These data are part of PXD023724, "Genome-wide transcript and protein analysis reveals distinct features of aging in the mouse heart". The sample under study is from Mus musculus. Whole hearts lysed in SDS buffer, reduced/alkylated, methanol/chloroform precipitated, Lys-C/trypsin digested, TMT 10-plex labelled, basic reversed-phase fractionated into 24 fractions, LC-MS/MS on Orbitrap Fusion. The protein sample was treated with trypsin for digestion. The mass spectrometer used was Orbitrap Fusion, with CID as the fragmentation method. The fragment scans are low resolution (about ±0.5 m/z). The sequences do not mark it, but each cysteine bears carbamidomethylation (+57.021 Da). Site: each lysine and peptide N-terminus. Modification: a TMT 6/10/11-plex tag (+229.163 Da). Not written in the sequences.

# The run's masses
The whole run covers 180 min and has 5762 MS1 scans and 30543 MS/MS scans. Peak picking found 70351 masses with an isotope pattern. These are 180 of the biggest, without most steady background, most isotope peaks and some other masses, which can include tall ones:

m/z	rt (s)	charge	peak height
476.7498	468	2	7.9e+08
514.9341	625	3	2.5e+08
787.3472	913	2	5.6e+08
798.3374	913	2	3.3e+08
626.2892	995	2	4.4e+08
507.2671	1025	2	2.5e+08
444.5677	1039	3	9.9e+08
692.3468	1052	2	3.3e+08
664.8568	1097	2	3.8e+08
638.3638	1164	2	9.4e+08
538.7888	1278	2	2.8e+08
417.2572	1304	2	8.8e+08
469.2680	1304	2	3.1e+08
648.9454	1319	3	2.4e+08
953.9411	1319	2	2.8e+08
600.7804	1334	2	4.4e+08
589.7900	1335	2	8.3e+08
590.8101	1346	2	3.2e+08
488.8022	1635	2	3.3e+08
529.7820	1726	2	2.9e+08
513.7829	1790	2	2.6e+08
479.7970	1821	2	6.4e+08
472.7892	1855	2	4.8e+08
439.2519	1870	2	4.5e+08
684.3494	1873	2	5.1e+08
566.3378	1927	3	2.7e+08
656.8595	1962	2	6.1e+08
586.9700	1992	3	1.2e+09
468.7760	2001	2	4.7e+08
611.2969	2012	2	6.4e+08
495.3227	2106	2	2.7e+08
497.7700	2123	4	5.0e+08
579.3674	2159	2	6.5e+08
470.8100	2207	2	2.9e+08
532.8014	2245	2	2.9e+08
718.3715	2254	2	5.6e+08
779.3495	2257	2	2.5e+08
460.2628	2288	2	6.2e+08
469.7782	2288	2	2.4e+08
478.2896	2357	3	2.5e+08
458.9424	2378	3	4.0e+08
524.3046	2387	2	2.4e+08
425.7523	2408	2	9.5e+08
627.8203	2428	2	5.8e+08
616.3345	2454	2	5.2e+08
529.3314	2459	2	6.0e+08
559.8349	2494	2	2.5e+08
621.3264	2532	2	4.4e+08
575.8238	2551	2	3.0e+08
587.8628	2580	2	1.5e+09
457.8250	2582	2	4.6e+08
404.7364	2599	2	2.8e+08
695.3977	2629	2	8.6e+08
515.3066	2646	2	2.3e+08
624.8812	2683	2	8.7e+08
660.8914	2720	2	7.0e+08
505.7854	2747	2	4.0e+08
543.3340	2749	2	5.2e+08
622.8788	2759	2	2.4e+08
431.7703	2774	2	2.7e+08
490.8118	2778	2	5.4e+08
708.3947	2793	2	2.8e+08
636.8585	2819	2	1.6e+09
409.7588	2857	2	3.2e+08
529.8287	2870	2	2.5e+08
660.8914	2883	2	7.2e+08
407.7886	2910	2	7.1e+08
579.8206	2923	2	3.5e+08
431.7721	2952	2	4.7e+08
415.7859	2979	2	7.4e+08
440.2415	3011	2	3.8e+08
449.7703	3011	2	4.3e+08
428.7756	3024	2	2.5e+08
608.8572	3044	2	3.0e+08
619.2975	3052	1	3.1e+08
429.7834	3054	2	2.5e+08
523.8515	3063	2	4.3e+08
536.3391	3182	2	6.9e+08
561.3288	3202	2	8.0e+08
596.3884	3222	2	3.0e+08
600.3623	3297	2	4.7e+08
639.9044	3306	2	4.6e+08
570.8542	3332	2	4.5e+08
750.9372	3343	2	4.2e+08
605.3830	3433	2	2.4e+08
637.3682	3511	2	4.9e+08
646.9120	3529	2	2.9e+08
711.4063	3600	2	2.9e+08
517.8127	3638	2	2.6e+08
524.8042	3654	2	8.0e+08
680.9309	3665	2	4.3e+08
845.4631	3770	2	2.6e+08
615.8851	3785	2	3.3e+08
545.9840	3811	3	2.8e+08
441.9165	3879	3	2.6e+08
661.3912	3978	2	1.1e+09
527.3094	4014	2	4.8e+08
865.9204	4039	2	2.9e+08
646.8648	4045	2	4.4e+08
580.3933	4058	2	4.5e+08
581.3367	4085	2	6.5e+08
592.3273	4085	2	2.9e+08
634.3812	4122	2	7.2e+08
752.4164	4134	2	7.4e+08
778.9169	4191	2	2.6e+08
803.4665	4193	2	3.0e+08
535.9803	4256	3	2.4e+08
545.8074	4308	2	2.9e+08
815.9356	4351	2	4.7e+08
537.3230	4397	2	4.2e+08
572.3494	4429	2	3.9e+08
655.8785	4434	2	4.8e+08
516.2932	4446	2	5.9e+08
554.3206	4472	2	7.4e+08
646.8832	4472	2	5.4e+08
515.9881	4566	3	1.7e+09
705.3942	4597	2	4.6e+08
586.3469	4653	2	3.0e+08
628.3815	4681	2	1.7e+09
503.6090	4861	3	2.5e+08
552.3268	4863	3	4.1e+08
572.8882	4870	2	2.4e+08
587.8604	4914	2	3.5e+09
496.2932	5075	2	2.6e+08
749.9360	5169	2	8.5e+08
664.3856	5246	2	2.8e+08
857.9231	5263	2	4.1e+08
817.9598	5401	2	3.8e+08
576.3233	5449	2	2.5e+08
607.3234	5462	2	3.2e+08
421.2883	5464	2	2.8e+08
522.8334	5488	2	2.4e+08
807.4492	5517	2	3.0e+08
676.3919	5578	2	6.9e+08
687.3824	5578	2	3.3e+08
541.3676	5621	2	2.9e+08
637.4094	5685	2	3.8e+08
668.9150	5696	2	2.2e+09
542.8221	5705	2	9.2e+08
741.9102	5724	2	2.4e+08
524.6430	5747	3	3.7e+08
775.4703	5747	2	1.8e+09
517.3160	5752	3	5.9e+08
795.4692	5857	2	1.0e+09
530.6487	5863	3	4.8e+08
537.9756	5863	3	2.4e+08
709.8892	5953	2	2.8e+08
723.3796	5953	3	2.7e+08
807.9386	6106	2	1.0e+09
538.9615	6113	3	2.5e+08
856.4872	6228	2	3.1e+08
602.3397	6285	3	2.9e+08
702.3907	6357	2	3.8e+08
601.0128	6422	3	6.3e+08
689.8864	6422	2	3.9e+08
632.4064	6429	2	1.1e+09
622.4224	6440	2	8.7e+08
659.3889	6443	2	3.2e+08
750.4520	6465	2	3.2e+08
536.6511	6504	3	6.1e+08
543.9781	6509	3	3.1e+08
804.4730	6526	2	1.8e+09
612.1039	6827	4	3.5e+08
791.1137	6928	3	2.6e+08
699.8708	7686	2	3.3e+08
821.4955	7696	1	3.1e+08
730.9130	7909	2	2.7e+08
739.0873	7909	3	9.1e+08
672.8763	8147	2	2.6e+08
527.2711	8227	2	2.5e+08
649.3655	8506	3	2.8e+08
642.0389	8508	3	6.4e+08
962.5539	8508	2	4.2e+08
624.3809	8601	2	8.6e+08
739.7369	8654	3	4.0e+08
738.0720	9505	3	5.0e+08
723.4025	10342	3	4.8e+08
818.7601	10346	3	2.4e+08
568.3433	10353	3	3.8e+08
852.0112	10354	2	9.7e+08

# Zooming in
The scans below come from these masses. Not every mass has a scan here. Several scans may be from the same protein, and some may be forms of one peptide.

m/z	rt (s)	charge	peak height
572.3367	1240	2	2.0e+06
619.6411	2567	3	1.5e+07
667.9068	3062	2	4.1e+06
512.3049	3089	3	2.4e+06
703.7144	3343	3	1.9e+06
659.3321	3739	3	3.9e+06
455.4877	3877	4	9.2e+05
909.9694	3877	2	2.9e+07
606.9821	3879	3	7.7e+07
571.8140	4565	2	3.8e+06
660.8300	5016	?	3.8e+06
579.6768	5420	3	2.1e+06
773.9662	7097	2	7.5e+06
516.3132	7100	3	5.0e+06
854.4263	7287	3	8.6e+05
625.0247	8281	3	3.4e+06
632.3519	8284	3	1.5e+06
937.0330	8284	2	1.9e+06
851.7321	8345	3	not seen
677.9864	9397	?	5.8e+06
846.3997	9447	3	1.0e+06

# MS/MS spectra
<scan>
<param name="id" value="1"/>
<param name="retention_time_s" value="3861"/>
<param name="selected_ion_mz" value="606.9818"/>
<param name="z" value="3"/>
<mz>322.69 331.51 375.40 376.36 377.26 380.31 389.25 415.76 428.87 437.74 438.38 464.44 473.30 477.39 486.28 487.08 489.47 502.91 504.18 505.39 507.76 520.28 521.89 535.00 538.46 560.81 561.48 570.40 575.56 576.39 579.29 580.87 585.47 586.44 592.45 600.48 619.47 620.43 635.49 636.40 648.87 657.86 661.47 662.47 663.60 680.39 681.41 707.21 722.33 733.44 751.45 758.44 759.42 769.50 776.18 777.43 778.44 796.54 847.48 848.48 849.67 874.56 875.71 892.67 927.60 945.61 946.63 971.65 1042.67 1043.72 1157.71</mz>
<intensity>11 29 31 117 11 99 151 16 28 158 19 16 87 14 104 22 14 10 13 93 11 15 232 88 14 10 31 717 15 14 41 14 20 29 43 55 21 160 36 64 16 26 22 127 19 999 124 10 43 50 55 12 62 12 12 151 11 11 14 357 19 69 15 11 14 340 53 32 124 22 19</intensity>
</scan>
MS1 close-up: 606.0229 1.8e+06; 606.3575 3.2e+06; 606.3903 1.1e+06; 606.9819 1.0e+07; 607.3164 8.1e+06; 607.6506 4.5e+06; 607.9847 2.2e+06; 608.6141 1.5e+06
Fragment matches:
m/z 376.36: y1
m/z 505.39: y2
m/z 620.43: y3
m/z 751.45: y4
m/z 848.48: y5
m/z 945.61: y6
m/z 473.30: y6²⁺
m/z 1042.67: y7
m/z 521.89: y7²⁺
m/z 570.40: y8²⁺
m/z 579.29: b3
m/z 680.39: b4
m/z 777.43: b5
m/z 389.25: b5²⁺
m/z 874.56: b6
m/z 437.74: b6²⁺
m/z 971.65: b7
m/z 486.28: b7²⁺
m/z 535.00: b8²⁺
m/z 600.48: b9²⁺
m/z 657.86: b10²⁺
m/z 722.33: b11²⁺
m/z 733.44: y4-H2O
m/z 662.47: b4-H2O
m/z 759.42: b5-H2O
m/z 428.87: b6-H2O²⁺
m/z 377.26: y1+i
m/z 663.60: b4-H2O+i
m/z 681.41: b4+i
m/z 778.44: b5+i
m/z 849.67: y5+i
m/z 875.71: b6+i
m/z 946.63: y6+i
m/z 1043.72: y7+i
First choice: SFDTPPPPMDEK (confidence 0.99)
From: Phosphoglycerate mutase 2 (Pgam2, O70250)

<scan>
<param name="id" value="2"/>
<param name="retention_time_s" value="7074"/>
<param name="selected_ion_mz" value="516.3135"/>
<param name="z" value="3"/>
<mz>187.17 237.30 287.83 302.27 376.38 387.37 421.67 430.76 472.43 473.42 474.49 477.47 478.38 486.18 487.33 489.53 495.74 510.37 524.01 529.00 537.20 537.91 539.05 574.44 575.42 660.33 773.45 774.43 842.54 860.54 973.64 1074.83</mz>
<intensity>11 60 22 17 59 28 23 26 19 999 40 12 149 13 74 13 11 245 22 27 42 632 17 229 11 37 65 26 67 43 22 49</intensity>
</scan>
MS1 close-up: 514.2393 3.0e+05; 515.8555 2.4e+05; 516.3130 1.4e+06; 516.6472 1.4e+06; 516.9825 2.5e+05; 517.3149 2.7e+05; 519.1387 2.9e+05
Fragment matches:
m/z 376.38: y1
m/z 473.42: y2
m/z 237.30: y2²⁺
m/z 574.44: y3
m/z 287.83: y3²⁺
m/z 660.33: b4
m/z 773.45: b5
m/z 387.37: b5²⁺
m/z 860.54: b6
m/z 430.76: b6²⁺
m/z 973.64: b7
m/z 487.33: b7²⁺
m/z 1074.83: b8
m/z 537.91: b8²⁺
m/z 842.54: b6-H2O
m/z 478.38: b7-H2O²⁺
m/z 529.00: b8-H2O²⁺
m/z 474.49: y2+i
m/z 575.42: y3+i
First choice: DALMISLTPK (confidence 0.99)
From: Ig gamma-3 chain C region (P03987)

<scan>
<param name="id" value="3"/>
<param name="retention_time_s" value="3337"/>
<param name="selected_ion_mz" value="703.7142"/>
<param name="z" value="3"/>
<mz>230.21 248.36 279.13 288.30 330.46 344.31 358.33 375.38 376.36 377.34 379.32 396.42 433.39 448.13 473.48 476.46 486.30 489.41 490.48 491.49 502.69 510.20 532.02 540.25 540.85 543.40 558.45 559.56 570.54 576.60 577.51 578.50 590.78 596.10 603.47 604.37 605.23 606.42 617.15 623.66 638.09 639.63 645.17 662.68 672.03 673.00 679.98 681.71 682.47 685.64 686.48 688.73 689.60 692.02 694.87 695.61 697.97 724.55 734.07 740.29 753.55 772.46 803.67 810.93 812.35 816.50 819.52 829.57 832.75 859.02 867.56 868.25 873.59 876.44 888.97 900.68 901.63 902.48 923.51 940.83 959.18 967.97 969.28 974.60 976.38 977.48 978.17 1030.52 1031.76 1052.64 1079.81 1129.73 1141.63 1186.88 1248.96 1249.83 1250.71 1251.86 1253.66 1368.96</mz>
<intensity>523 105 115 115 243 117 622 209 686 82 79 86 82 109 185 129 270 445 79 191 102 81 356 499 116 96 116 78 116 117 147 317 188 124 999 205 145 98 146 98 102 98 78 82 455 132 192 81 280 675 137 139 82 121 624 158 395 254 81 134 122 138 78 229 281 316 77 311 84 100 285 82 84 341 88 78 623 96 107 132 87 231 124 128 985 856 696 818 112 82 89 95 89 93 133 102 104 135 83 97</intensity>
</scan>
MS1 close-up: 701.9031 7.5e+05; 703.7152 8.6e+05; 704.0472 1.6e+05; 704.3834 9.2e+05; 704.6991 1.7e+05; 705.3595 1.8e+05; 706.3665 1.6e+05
Fragment matches: nothing assigned
First choice: no reliable match

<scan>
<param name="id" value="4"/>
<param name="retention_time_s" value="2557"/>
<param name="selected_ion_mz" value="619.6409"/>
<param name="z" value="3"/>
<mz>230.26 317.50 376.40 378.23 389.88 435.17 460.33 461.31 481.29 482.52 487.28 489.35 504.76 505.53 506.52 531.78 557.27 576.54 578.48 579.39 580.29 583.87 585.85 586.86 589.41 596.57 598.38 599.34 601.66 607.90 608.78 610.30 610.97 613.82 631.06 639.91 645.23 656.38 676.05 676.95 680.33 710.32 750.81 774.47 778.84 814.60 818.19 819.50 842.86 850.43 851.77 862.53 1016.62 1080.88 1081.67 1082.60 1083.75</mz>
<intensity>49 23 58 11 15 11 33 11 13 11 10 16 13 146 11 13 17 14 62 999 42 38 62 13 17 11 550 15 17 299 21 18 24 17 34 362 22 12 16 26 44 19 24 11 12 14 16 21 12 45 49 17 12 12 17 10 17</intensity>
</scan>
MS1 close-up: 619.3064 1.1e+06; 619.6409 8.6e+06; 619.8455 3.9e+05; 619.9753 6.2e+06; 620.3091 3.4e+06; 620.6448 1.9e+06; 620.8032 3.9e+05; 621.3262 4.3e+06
Against scan 1, the neutral mass is about 37.98 Da heavier. The peaks in common include that scan's b3, b4, y1 and y2. Moved by the same mass, divided by the ion's charge: scan 1's b10²⁺ to 676.95.
Fragment matches:
m/z 376.40: y1
m/z 505.53: y2
m/z 639.91: y9²⁺
m/z 317.50: b1
m/z 579.39: b3
m/z 680.33: b4
m/z 607.90: b9²⁺
m/z 676.95: b10²⁺
m/z 631.06: y9-H2O²⁺
m/z 506.52: y2+i
m/z 580.29: b3+i
First choice: SFDTPPPPM[Oxidation]DEK with a sodium ion in place of a proton (+21.982 Da); the site is not settled (confidence 0.80)
From: Phosphoglycerate mutase 2 (Pgam2, O70250), if the peptide is right

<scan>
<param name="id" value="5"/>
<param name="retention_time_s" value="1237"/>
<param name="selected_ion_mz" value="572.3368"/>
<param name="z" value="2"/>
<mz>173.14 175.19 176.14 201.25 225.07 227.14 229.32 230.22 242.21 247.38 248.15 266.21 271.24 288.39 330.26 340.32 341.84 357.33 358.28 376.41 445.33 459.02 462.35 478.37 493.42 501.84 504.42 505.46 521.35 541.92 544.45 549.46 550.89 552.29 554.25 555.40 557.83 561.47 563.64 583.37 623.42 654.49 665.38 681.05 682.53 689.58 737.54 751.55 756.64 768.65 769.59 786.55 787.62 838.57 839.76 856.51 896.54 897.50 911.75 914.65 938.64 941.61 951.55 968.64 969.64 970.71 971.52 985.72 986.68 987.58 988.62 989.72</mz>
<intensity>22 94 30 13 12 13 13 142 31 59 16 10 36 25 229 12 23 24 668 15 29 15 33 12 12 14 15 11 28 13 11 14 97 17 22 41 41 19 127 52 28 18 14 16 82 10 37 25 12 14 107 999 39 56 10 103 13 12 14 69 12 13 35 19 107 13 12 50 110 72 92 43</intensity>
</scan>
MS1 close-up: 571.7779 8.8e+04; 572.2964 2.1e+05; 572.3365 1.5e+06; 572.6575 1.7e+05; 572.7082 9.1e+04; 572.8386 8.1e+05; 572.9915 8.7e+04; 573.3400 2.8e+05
Fragment matches:
m/z 175.19: y1
m/z 288.39: y2
m/z 462.35: y4
m/z 786.55: y7
m/z 358.28: b1
m/z 583.37: b3
m/z 682.53: b4
m/z 769.59: b5
m/z 856.51: b6
m/z 969.64: b7
m/z 271.24: y2-NH3
m/z 357.33: y3-H2O
m/z 445.33: y4-NH3
m/z 751.55: b5-H2O
m/z 838.57: b6-H2O
m/z 951.55: b7-H2O
m/z 330.26: a1
m/z 555.40: a3
m/z 563.64: precursor-H2O²⁺
m/z 787.62: y7+i
m/z 839.76: b6-H2O+i
m/z 970.71: b7+i
First choice: QPQVSSLR (confidence 0.99)
From: Nesprin-2 (Syne2, Q6ZWQ0)

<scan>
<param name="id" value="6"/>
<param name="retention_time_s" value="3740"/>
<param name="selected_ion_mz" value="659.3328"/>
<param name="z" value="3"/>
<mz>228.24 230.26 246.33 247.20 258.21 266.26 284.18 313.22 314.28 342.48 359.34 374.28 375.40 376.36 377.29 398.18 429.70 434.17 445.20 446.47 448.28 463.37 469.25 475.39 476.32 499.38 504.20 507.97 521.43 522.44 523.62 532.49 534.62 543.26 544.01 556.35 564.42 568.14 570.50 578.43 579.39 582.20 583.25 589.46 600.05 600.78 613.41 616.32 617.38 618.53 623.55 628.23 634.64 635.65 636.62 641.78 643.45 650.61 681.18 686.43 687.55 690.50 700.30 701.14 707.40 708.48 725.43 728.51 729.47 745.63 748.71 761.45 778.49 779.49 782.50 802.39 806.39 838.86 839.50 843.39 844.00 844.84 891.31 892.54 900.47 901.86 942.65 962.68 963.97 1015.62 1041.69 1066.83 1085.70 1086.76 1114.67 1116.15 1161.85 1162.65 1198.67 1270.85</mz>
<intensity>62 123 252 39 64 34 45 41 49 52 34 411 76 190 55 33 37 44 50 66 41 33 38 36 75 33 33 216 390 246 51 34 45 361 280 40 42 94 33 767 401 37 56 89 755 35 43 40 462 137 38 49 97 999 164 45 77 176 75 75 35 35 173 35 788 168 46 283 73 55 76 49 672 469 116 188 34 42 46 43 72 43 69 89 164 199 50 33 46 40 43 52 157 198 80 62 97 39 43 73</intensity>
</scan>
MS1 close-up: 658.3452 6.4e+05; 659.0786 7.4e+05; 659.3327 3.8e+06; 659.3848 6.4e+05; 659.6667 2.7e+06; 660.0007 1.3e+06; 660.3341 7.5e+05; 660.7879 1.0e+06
Fragment matches:
m/z 246.33: y2
m/z 374.28: y3
m/z 521.43: y4
m/z 578.43: y5
m/z 707.40: y6
m/z 778.49: y7
m/z 962.68: y9
m/z 617.38: b4
m/z 900.47: b7
m/z 507.97: b9²⁺
m/z 1085.70: b10
m/z 543.26: b10²⁺
m/z 1198.67: b11
m/z 600.05: b11²⁺
m/z 635.65: b12²⁺
m/z 700.30: b13²⁺
m/z 728.51: b14²⁺
m/z 802.39: b15²⁺
m/z 901.86: b17²⁺
m/z 228.24: y2-H2O
m/z 761.45: y7-NH3
m/z 892.54: b17-H2O²⁺
m/z 589.46: a4
m/z 375.40: y3+i
m/z 618.53: b4+i
m/z 708.48: y6+i
First choice: AQGMPEGGGALAEGFQAR (confidence 0.99)
From: Mitofusin-1 (Mfn1, Q811U4)

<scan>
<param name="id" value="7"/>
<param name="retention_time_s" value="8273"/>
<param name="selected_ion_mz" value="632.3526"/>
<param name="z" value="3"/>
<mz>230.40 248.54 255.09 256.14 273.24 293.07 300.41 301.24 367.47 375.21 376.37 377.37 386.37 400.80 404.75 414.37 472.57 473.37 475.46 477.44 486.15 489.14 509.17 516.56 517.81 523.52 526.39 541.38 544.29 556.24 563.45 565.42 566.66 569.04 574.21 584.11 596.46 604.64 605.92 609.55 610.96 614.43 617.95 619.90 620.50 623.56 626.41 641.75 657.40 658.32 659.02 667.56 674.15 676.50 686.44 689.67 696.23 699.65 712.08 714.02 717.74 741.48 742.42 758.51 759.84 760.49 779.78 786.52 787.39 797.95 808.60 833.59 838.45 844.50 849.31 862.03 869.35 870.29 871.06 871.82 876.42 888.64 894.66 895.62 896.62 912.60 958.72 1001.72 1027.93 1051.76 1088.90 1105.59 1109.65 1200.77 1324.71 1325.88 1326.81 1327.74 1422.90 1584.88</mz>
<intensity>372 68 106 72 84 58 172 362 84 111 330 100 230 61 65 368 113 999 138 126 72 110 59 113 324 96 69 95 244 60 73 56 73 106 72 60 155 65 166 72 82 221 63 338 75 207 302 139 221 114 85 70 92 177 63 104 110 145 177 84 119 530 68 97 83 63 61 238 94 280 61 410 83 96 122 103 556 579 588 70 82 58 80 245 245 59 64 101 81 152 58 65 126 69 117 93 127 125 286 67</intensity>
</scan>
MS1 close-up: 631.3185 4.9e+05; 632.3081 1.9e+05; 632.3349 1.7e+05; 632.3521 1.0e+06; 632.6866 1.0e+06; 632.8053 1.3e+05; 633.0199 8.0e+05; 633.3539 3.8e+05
Fragment matches:
m/z 376.37: y1
m/z 473.37: y2
m/z 544.29: y3
m/z 657.40: y4
m/z 786.52: y5
m/z 1051.76: y7
m/z 741.48: y10²⁺
m/z 797.95: y11²⁺
m/z 301.24: b1
m/z 414.37: b2
m/z 844.50: b5
m/z 958.72: b6
m/z 1109.65: b7
m/z 676.50: b9²⁺
m/z 1422.90: b10
m/z 712.08: b10²⁺
m/z 760.49: b11²⁺
m/z 667.56: b9-H2O²⁺
m/z 273.24: a1
m/z 386.37: a2
m/z 626.41: precursor-H2O³⁺
m/z 377.37: y1+i
m/z 787.39: y5+i
First choice: ALPFWNEEIAPK with a sodium ion in place of a proton (+21.982 Da) (unlocalised) (confidence 0.90)
From: Phosphoglycerate mutase 2 (Pgam2, O70250)

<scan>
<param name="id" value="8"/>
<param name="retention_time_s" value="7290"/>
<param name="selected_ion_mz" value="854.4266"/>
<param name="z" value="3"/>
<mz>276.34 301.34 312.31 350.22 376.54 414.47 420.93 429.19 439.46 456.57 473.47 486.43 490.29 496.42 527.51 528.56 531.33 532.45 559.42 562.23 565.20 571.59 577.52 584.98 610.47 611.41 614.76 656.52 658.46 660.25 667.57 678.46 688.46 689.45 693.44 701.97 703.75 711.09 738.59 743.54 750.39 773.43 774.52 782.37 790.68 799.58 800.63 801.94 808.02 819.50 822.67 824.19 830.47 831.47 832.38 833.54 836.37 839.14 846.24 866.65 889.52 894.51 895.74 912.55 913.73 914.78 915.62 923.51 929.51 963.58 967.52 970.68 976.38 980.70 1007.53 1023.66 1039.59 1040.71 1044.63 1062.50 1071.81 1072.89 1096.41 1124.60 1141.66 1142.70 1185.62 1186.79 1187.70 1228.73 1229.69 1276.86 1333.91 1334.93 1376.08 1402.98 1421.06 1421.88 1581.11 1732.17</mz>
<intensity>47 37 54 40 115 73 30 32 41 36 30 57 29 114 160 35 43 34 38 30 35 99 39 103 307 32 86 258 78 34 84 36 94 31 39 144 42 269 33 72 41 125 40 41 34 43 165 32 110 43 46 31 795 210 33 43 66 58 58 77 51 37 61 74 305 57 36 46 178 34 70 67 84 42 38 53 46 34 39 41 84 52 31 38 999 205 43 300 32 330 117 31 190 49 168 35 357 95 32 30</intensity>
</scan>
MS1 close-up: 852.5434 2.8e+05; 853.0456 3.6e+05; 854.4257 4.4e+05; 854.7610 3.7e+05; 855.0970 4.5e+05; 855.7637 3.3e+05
Fragment matches:
m/z 276.34: y2
m/z 439.46: y3
m/z 496.42: y4
m/z 610.47: y5
m/z 773.43: y6
m/z 830.47: y7
m/z 929.51: y8
m/z 1044.63: y9
m/z 1141.66: y10
m/z 571.59: y10²⁺
m/z 1228.73: y11
m/z 614.76: y11²⁺
m/z 688.46: y12²⁺
m/z 301.34: b1
m/z 414.47: b2
m/z 527.51: b3
m/z 656.52: b4
m/z 743.54: b5
m/z 800.63: b6
m/z 913.73: b7
m/z 970.68: b8
m/z 1071.81: b9
m/z 1186.79: b10
m/z 1333.91: b11
m/z 667.57: b11²⁺
m/z 1421.06: b12
m/z 711.09: b12²⁺
m/z 1732.17: b15
m/z 866.65: b15²⁺
m/z 912.55: y8-NH3
m/z 895.74: b7-H2O
m/z 701.97: b12-H2O²⁺
m/z 808.02: b14-H2O²⁺
m/z 528.56: b3+i
m/z 611.41: y5+i
m/z 774.52: y6+i
m/z 831.47: y7+i
m/z 914.78: b7+i
m/z 1072.89: b9+i
m/z 1142.70: y10+i
m/z 1187.70: b10+i
m/z 1229.69: y11+i
m/z 1334.93: b11+i
m/z 1421.88: b12+i
First choice: ALIESGLGTDFSPDVGYNGYTR (confidence 0.99)
From: Presequence protease, mitochondrial (Pitrm1, Q8K411)

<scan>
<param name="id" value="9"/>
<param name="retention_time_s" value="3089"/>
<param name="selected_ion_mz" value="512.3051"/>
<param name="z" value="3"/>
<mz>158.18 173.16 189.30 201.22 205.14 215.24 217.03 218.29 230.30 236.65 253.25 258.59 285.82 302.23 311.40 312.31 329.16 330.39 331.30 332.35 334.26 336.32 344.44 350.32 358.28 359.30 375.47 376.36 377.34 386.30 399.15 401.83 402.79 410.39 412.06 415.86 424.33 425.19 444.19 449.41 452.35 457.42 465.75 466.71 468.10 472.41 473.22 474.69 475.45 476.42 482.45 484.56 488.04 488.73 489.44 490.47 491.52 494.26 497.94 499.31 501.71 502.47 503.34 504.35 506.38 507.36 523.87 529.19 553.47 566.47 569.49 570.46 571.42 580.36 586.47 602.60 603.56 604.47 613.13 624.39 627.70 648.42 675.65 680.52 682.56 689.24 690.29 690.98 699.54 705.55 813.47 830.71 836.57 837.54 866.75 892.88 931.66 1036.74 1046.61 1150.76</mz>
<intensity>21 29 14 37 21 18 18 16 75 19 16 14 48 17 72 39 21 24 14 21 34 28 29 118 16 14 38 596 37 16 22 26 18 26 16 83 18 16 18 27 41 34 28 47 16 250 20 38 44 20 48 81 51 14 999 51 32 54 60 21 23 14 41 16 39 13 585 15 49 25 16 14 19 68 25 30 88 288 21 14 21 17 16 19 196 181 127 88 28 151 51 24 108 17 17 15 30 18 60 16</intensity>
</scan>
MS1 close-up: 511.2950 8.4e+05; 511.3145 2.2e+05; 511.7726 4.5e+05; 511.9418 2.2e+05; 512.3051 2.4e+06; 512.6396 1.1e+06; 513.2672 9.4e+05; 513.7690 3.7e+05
Fragment matches:
m/z 376.36: y1
m/z 489.44: y2
m/z 604.47: y3
m/z 705.55: y4
m/z 836.57: y5
m/z 285.82: b3²⁺
m/z 699.54: b4
m/z 350.32: b4²⁺
m/z 415.86: b5²⁺
m/z 931.66: b6
m/z 1046.61: b7
m/z 523.87: b7²⁺
m/z 580.36: b8²⁺
m/z 472.41: y2-NH3
m/z 586.47: y3-H2O
m/z 482.45: b2-NH3
m/z 553.47: b3-NH3
m/z 682.56: b4-NH3
m/z 377.34: y1+i
m/z 473.22: y2-NH3+i
m/z 490.47: y2+i
m/z 837.54: y5+i
First choice: RIAEMTDIK (confidence 0.99)
From: Presequence protease, mitochondrial (Pitrm1, Q8K411)

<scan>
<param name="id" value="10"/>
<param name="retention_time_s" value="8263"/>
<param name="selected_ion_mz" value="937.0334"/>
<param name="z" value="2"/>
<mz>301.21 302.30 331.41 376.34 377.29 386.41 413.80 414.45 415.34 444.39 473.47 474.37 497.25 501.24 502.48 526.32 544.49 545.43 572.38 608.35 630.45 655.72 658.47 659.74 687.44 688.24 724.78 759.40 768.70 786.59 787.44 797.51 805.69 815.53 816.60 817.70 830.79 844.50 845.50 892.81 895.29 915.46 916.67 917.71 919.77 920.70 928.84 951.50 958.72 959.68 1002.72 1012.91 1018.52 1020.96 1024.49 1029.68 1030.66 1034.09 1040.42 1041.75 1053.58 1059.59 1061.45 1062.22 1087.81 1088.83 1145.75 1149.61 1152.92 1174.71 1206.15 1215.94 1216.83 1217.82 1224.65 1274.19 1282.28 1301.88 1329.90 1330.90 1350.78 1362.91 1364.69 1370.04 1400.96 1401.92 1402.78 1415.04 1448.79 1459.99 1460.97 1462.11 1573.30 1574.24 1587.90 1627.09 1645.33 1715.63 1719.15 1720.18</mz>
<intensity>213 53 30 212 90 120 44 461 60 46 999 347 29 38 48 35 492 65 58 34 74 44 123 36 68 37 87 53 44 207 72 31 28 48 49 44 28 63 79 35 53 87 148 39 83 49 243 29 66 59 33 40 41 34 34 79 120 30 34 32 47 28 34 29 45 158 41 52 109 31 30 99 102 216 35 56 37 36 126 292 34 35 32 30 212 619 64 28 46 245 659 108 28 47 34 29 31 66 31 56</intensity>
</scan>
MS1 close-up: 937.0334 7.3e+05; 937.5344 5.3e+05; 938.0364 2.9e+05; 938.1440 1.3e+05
Against scan 7, this peptide measures about 21.98 Da lighter. Recurring here: that scan's b1, b2, b5, b6, y1, y2, y3 and y5. Shifted by that mass: scan 7's b7 to 1087.81, b10 to 1400.96, y7 to 1029.68.
Fragment matches:
m/z 376.34: y1
m/z 473.47: y2
m/z 544.49: y3
m/z 786.59: y5
m/z 915.46: y6
m/z 1029.68: y7
m/z 1215.94: y8
m/z 1362.91: y9
m/z 1459.99: y10
m/z 301.21: b1
m/z 414.45: b2
m/z 658.47: b4
m/z 844.50: b5
m/z 958.72: b6
m/z 1087.81: b7
m/z 1216.83: b8
m/z 1329.90: b9
m/z 1400.96: b10
m/z 768.70: y5-H2O
m/z 386.41: a2
m/z 816.60: a5
m/z 1301.88: a9
m/z 415.34: b2+i
m/z 474.37: y2+i
m/z 545.43: y3+i
m/z 787.44: y5+i
First choice: ALPFWNEEIAPK (confidence 0.99)
From: Phosphoglycerate mutase 2 (Pgam2, O70250)

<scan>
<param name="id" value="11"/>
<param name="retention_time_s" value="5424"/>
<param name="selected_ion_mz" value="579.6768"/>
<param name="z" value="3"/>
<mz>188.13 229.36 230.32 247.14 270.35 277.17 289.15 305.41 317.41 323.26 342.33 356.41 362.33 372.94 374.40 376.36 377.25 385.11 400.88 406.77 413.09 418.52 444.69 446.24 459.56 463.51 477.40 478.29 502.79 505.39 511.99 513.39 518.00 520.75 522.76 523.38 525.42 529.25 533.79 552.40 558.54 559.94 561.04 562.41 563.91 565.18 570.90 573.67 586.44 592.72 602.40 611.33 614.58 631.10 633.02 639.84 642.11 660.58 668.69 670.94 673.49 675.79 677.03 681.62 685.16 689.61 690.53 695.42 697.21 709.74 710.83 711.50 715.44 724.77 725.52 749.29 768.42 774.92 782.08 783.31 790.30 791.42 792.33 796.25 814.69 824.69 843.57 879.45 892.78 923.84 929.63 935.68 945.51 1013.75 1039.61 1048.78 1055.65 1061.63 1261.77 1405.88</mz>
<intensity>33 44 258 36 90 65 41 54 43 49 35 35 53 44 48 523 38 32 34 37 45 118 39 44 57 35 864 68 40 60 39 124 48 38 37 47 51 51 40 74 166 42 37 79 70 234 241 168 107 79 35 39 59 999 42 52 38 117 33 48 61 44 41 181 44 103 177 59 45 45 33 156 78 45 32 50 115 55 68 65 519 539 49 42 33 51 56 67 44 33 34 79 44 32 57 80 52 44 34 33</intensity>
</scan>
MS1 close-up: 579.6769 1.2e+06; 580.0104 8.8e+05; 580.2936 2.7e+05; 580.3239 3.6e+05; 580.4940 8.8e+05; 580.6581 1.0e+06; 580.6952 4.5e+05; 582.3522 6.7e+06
Fragment matches:
m/z 376.36: y1
m/z 477.40: y2
m/z 711.50: y4
m/z 511.99: y7²⁺
m/z 660.58: y10²⁺
m/z 317.41: b1
m/z 418.52: b2
m/z 715.44: b5
m/z 814.69: b6
m/z 631.10: b10²⁺
m/z 681.62: b11²⁺
m/z 586.44: a4
m/z 573.67: precursor-H2O³⁺
m/z 377.25: y1+i
m/z 478.29: y2+i
First choice: STPVTVVLPDTK plus a sodium ion in place of a proton (+21.982 Da), site not determined (confidence 0.90)
From: 116 kDa U5 small nuclear ribonucleoprotein component (Eftud2, O08810)

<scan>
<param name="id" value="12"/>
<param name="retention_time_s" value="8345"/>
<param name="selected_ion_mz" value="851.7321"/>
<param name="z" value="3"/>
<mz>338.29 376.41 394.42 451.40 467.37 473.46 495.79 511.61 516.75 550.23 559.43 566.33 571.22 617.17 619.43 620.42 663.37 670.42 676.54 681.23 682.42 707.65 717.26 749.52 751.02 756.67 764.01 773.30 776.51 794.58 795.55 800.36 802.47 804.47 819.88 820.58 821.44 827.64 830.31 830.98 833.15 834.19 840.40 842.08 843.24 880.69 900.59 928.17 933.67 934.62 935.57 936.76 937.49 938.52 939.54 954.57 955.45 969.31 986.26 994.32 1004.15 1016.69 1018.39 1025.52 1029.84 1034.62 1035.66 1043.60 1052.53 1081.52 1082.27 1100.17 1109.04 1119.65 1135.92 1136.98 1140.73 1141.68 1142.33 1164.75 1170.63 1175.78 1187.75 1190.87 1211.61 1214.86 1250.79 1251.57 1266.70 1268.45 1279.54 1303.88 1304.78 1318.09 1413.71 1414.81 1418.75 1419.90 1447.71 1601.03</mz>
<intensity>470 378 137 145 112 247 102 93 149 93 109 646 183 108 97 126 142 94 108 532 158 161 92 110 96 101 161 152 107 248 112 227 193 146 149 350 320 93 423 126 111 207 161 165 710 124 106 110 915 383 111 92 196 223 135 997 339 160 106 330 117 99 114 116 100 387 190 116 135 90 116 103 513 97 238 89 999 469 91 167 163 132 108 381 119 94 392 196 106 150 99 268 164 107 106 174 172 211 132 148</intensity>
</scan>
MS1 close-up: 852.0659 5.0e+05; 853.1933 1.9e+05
Fragment matches:
m/z 338.29: y2
m/z 451.40: y3
m/z 566.33: y4
m/z 681.23: y5
m/z 794.58: y6
m/z 954.57: y7
m/z 1140.73: y8
m/z 1303.88: y9
m/z 1418.75: y10
m/z 620.42: b4
m/z 749.52: b5
m/z 820.58: b6
m/z 933.67: b7
m/z 1034.62: b8
m/z 1135.92: b9
m/z 1250.79: b10
m/z 1413.71: b11
m/z 707.65: b11²⁺
m/z 880.69: b13²⁺
m/z 776.51: y6-H2O
m/z 1016.69: b8-H2O
m/z 994.32: b15²⁺ or y16-H2O²⁺
m/z 682.42: y5+i
m/z 795.55: y6+i
m/z 934.62: b7+i
m/z 955.45: y7+i
m/z 1035.66: b8+i
m/z 1136.98: b9+i
m/z 1141.68: y8+i
m/z 1304.78: y9+i
First choice: M[Oxidation]ATAEALTTDYWCLDDLYR (confidence 0.99)
From: Inactive ADP-ribosyltransferase ARH2 (Adprhl1, Q8BGK2)

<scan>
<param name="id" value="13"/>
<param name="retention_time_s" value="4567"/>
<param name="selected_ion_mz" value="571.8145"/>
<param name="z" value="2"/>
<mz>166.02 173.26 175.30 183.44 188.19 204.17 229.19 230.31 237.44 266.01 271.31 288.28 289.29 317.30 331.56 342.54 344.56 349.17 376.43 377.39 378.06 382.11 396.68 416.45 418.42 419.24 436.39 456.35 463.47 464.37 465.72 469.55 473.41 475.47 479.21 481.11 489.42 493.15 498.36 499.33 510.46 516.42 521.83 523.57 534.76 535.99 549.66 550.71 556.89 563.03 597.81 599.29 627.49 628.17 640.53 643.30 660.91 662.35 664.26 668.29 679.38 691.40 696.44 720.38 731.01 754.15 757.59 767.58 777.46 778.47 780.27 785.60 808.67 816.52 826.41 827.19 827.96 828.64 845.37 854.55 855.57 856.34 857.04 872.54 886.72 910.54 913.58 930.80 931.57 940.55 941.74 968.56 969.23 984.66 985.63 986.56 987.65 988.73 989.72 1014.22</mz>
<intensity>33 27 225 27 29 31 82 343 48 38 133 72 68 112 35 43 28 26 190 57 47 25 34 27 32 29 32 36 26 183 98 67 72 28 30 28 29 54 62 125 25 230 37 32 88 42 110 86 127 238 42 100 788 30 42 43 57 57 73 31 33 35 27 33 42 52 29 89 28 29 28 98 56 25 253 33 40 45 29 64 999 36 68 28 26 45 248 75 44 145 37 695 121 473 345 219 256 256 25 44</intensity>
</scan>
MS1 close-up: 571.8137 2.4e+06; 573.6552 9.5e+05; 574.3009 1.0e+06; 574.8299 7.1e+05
Fragment matches:
m/z 175.30: y1
m/z 288.28: y2
m/z 516.42: y4
m/z 679.38: y5
m/z 826.41: y6
m/z 317.30: b1
m/z 464.37: b2
m/z 627.49: b3
m/z 855.57: b5
m/z 968.56: b6
m/z 271.31: y2-NH3
m/z 499.33: y4-NH3
m/z 436.39: a2
m/z 599.29: a3
m/z 563.03: precursor-H2O²⁺
First choice: SFYPMLR (confidence 0.98)
From: Nesprin-2 (Syne2, Q6ZWQ0)

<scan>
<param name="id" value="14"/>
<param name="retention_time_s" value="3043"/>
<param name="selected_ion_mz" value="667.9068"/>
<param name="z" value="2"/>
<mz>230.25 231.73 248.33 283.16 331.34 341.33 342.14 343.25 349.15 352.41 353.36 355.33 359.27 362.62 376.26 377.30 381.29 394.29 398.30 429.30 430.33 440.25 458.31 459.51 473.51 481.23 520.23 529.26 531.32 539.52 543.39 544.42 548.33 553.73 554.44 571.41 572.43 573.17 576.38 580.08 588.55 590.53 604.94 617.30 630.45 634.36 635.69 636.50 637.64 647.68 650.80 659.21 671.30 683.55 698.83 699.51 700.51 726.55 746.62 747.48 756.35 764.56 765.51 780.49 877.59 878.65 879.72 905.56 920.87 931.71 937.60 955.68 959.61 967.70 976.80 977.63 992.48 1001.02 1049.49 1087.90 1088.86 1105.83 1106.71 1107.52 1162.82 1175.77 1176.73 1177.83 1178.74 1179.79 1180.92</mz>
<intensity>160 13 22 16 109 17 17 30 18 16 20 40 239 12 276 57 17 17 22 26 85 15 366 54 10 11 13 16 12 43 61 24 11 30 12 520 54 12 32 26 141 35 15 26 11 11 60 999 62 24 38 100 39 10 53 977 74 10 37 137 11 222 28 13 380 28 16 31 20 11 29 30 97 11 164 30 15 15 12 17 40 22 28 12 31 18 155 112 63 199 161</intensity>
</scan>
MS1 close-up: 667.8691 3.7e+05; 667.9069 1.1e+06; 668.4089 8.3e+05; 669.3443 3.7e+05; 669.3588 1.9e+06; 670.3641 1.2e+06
Fragment matches:
m/z 376.26: y1
m/z 539.52: y2
m/z 636.50: y3
m/z 764.56: y4
m/z 877.59: y5
m/z 976.80: y6
m/z 359.27: b1
m/z 458.31: b2
m/z 571.41: b3
m/z 699.51: b4
m/z 959.61: b6
m/z 747.48: y4-NH3
m/z 331.34: a1
m/z 430.33: a2
m/z 543.39: a3
m/z 659.21: precursor-H2O²⁺
m/z 377.30: y1+i
m/z 572.43: b3+i
m/z 637.64: y3+i
m/z 700.51: b4+i
m/z 765.51: y4+i
m/z 878.65: y5+i
m/z 977.63: y6+i
First choice: EVLQPYK (confidence 0.99)
From: Glutaredoxin-like protein C5orf63 homolog (Q9CWB7)

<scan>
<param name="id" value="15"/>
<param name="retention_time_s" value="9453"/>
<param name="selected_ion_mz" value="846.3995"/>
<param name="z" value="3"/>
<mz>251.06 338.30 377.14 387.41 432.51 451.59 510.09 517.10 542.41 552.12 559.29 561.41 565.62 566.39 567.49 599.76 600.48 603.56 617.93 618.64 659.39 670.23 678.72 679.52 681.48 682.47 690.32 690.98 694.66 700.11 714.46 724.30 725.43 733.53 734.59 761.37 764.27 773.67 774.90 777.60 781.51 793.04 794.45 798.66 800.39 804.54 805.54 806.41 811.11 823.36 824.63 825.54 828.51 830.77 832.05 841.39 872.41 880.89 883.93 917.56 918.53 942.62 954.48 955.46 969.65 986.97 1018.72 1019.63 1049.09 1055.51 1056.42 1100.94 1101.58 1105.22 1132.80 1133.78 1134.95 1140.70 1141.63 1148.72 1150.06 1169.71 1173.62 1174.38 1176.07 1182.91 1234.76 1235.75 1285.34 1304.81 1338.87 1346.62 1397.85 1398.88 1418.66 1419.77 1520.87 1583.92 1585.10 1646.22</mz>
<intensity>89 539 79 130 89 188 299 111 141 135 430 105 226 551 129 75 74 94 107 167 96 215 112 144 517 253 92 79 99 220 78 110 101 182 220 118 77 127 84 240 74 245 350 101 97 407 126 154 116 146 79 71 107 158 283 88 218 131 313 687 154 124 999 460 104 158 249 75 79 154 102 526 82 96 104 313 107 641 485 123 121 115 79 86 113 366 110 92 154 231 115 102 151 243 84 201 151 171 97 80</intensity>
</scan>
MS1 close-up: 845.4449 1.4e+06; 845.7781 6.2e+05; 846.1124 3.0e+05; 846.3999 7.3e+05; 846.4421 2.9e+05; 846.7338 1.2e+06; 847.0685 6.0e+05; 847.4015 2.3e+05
Against scan 12, this peptide measures about 16.00 Da lighter. Shared peaks include that scan's y2, y4, y5, y6, y7, y8 and y10. Moved by the same mass: that scan's b5 to 733.53, b6 to 804.54, b7 to 917.56, b8 to 1018.72, b10 to 1234.76.
Fragment matches:
m/z 338.30: y2
m/z 566.39: y4
m/z 681.48: y5
m/z 794.45: y6
m/z 954.48: y7
m/z 1140.70: y8
m/z 1418.66: y10
m/z 811.11: y12²⁺
m/z 432.51: b2
m/z 733.53: b5
m/z 804.54: b6
m/z 917.56: b7
m/z 1018.72: b8
m/z 1234.76: b10
m/z 617.93: b10²⁺
m/z 1397.85: b11
m/z 1583.92: b12
m/z 872.41: b13²⁺
m/z 1100.94: b17²⁺
m/z 567.49: y4+i
m/z 682.47: y5+i
m/z 805.54: b6+i
m/z 918.53: b7+i
m/z 955.46: y7+i
m/z 1019.63: b8+i
m/z 1141.63: y8+i
m/z 1235.75: b10+i
m/z 1585.10: b12+i
First choice: MATAEALTTDYWCLDDLYR (confidence 0.99)
From: Inactive ADP-ribosyltransferase ARH2 (Adprhl1, Q8BGK2)

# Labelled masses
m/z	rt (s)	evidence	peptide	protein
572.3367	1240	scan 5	QPQVSSLR	Syne2
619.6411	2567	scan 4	SFDTPPPPM[Oxidation]DEK with a sodium ion in place of a proton (+21.982 Da) (unlocalised) (uncertain)	Pgam2, if the peptide is right
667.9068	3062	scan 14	EVLQPYK	Glutaredoxin-like protein C5orf63 homolog (Q9CWB7)
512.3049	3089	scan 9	RIAEMTDIK	Pitrm1
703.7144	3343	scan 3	unlabelled	-
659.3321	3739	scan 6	AQGMPEGGGALAEGFQAR	Mfn1
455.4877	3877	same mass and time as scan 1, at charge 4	SFDTPPPPMDEK	Pgam2
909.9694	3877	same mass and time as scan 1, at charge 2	SFDTPPPPMDEK	Pgam2
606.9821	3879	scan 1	SFDTPPPPMDEK	Pgam2
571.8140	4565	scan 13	SFYPMLR	Syne2
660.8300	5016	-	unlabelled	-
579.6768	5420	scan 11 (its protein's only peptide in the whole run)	STPVTVVLPDTK + a sodium ion in place of a proton (+21.982 Da) (site open)	Eftud2 (rests on one peptide)
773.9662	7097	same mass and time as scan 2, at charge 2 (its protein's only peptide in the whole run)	DALMISLTPK	Ig gamma-3 chain C region (P03987) (rests on one peptide)
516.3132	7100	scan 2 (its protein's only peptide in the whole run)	DALMISLTPK	Ig gamma-3 chain C region (P03987) (rests on one peptide)
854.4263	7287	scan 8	ALIESGLGTDFSPDVGYNGYTR	Pitrm1
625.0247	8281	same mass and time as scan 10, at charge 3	ALPFWNEEIAPK	Pgam2
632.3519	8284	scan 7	ALPFWNEEIAPK, carrying a sodium ion in place of a proton (+21.982 Da) at an undetermined site	Pgam2
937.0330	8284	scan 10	ALPFWNEEIAPK	Pgam2
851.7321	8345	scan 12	M[Oxidation]ATAEALTTDYWCLDDLYR	Adprhl1
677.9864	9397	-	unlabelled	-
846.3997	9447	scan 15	MATAEALTTDYWCLDDLYR	Adprhl1

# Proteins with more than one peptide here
- Scans 1, 7 and 10: 2 peptides of Phosphoglycerate mutase 2 (Pgam2, O70250). These scans cover residues 118-129 and 163-174 of its 253 residues. Scan 4 may belong here too.
- Scans 5 and 13: 2 peptides of Nesprin-2 (Syne2, Q6ZWQ0). These scans cover residues 6702-6709 and 6860-6866 of its 6874 residues.
- Scans 8 and 9: 2 peptides of Presequence protease, mitochondrial (Pitrm1, Q8K411). These scans cover residues 364-385 and 751-759 of its 1036 residues.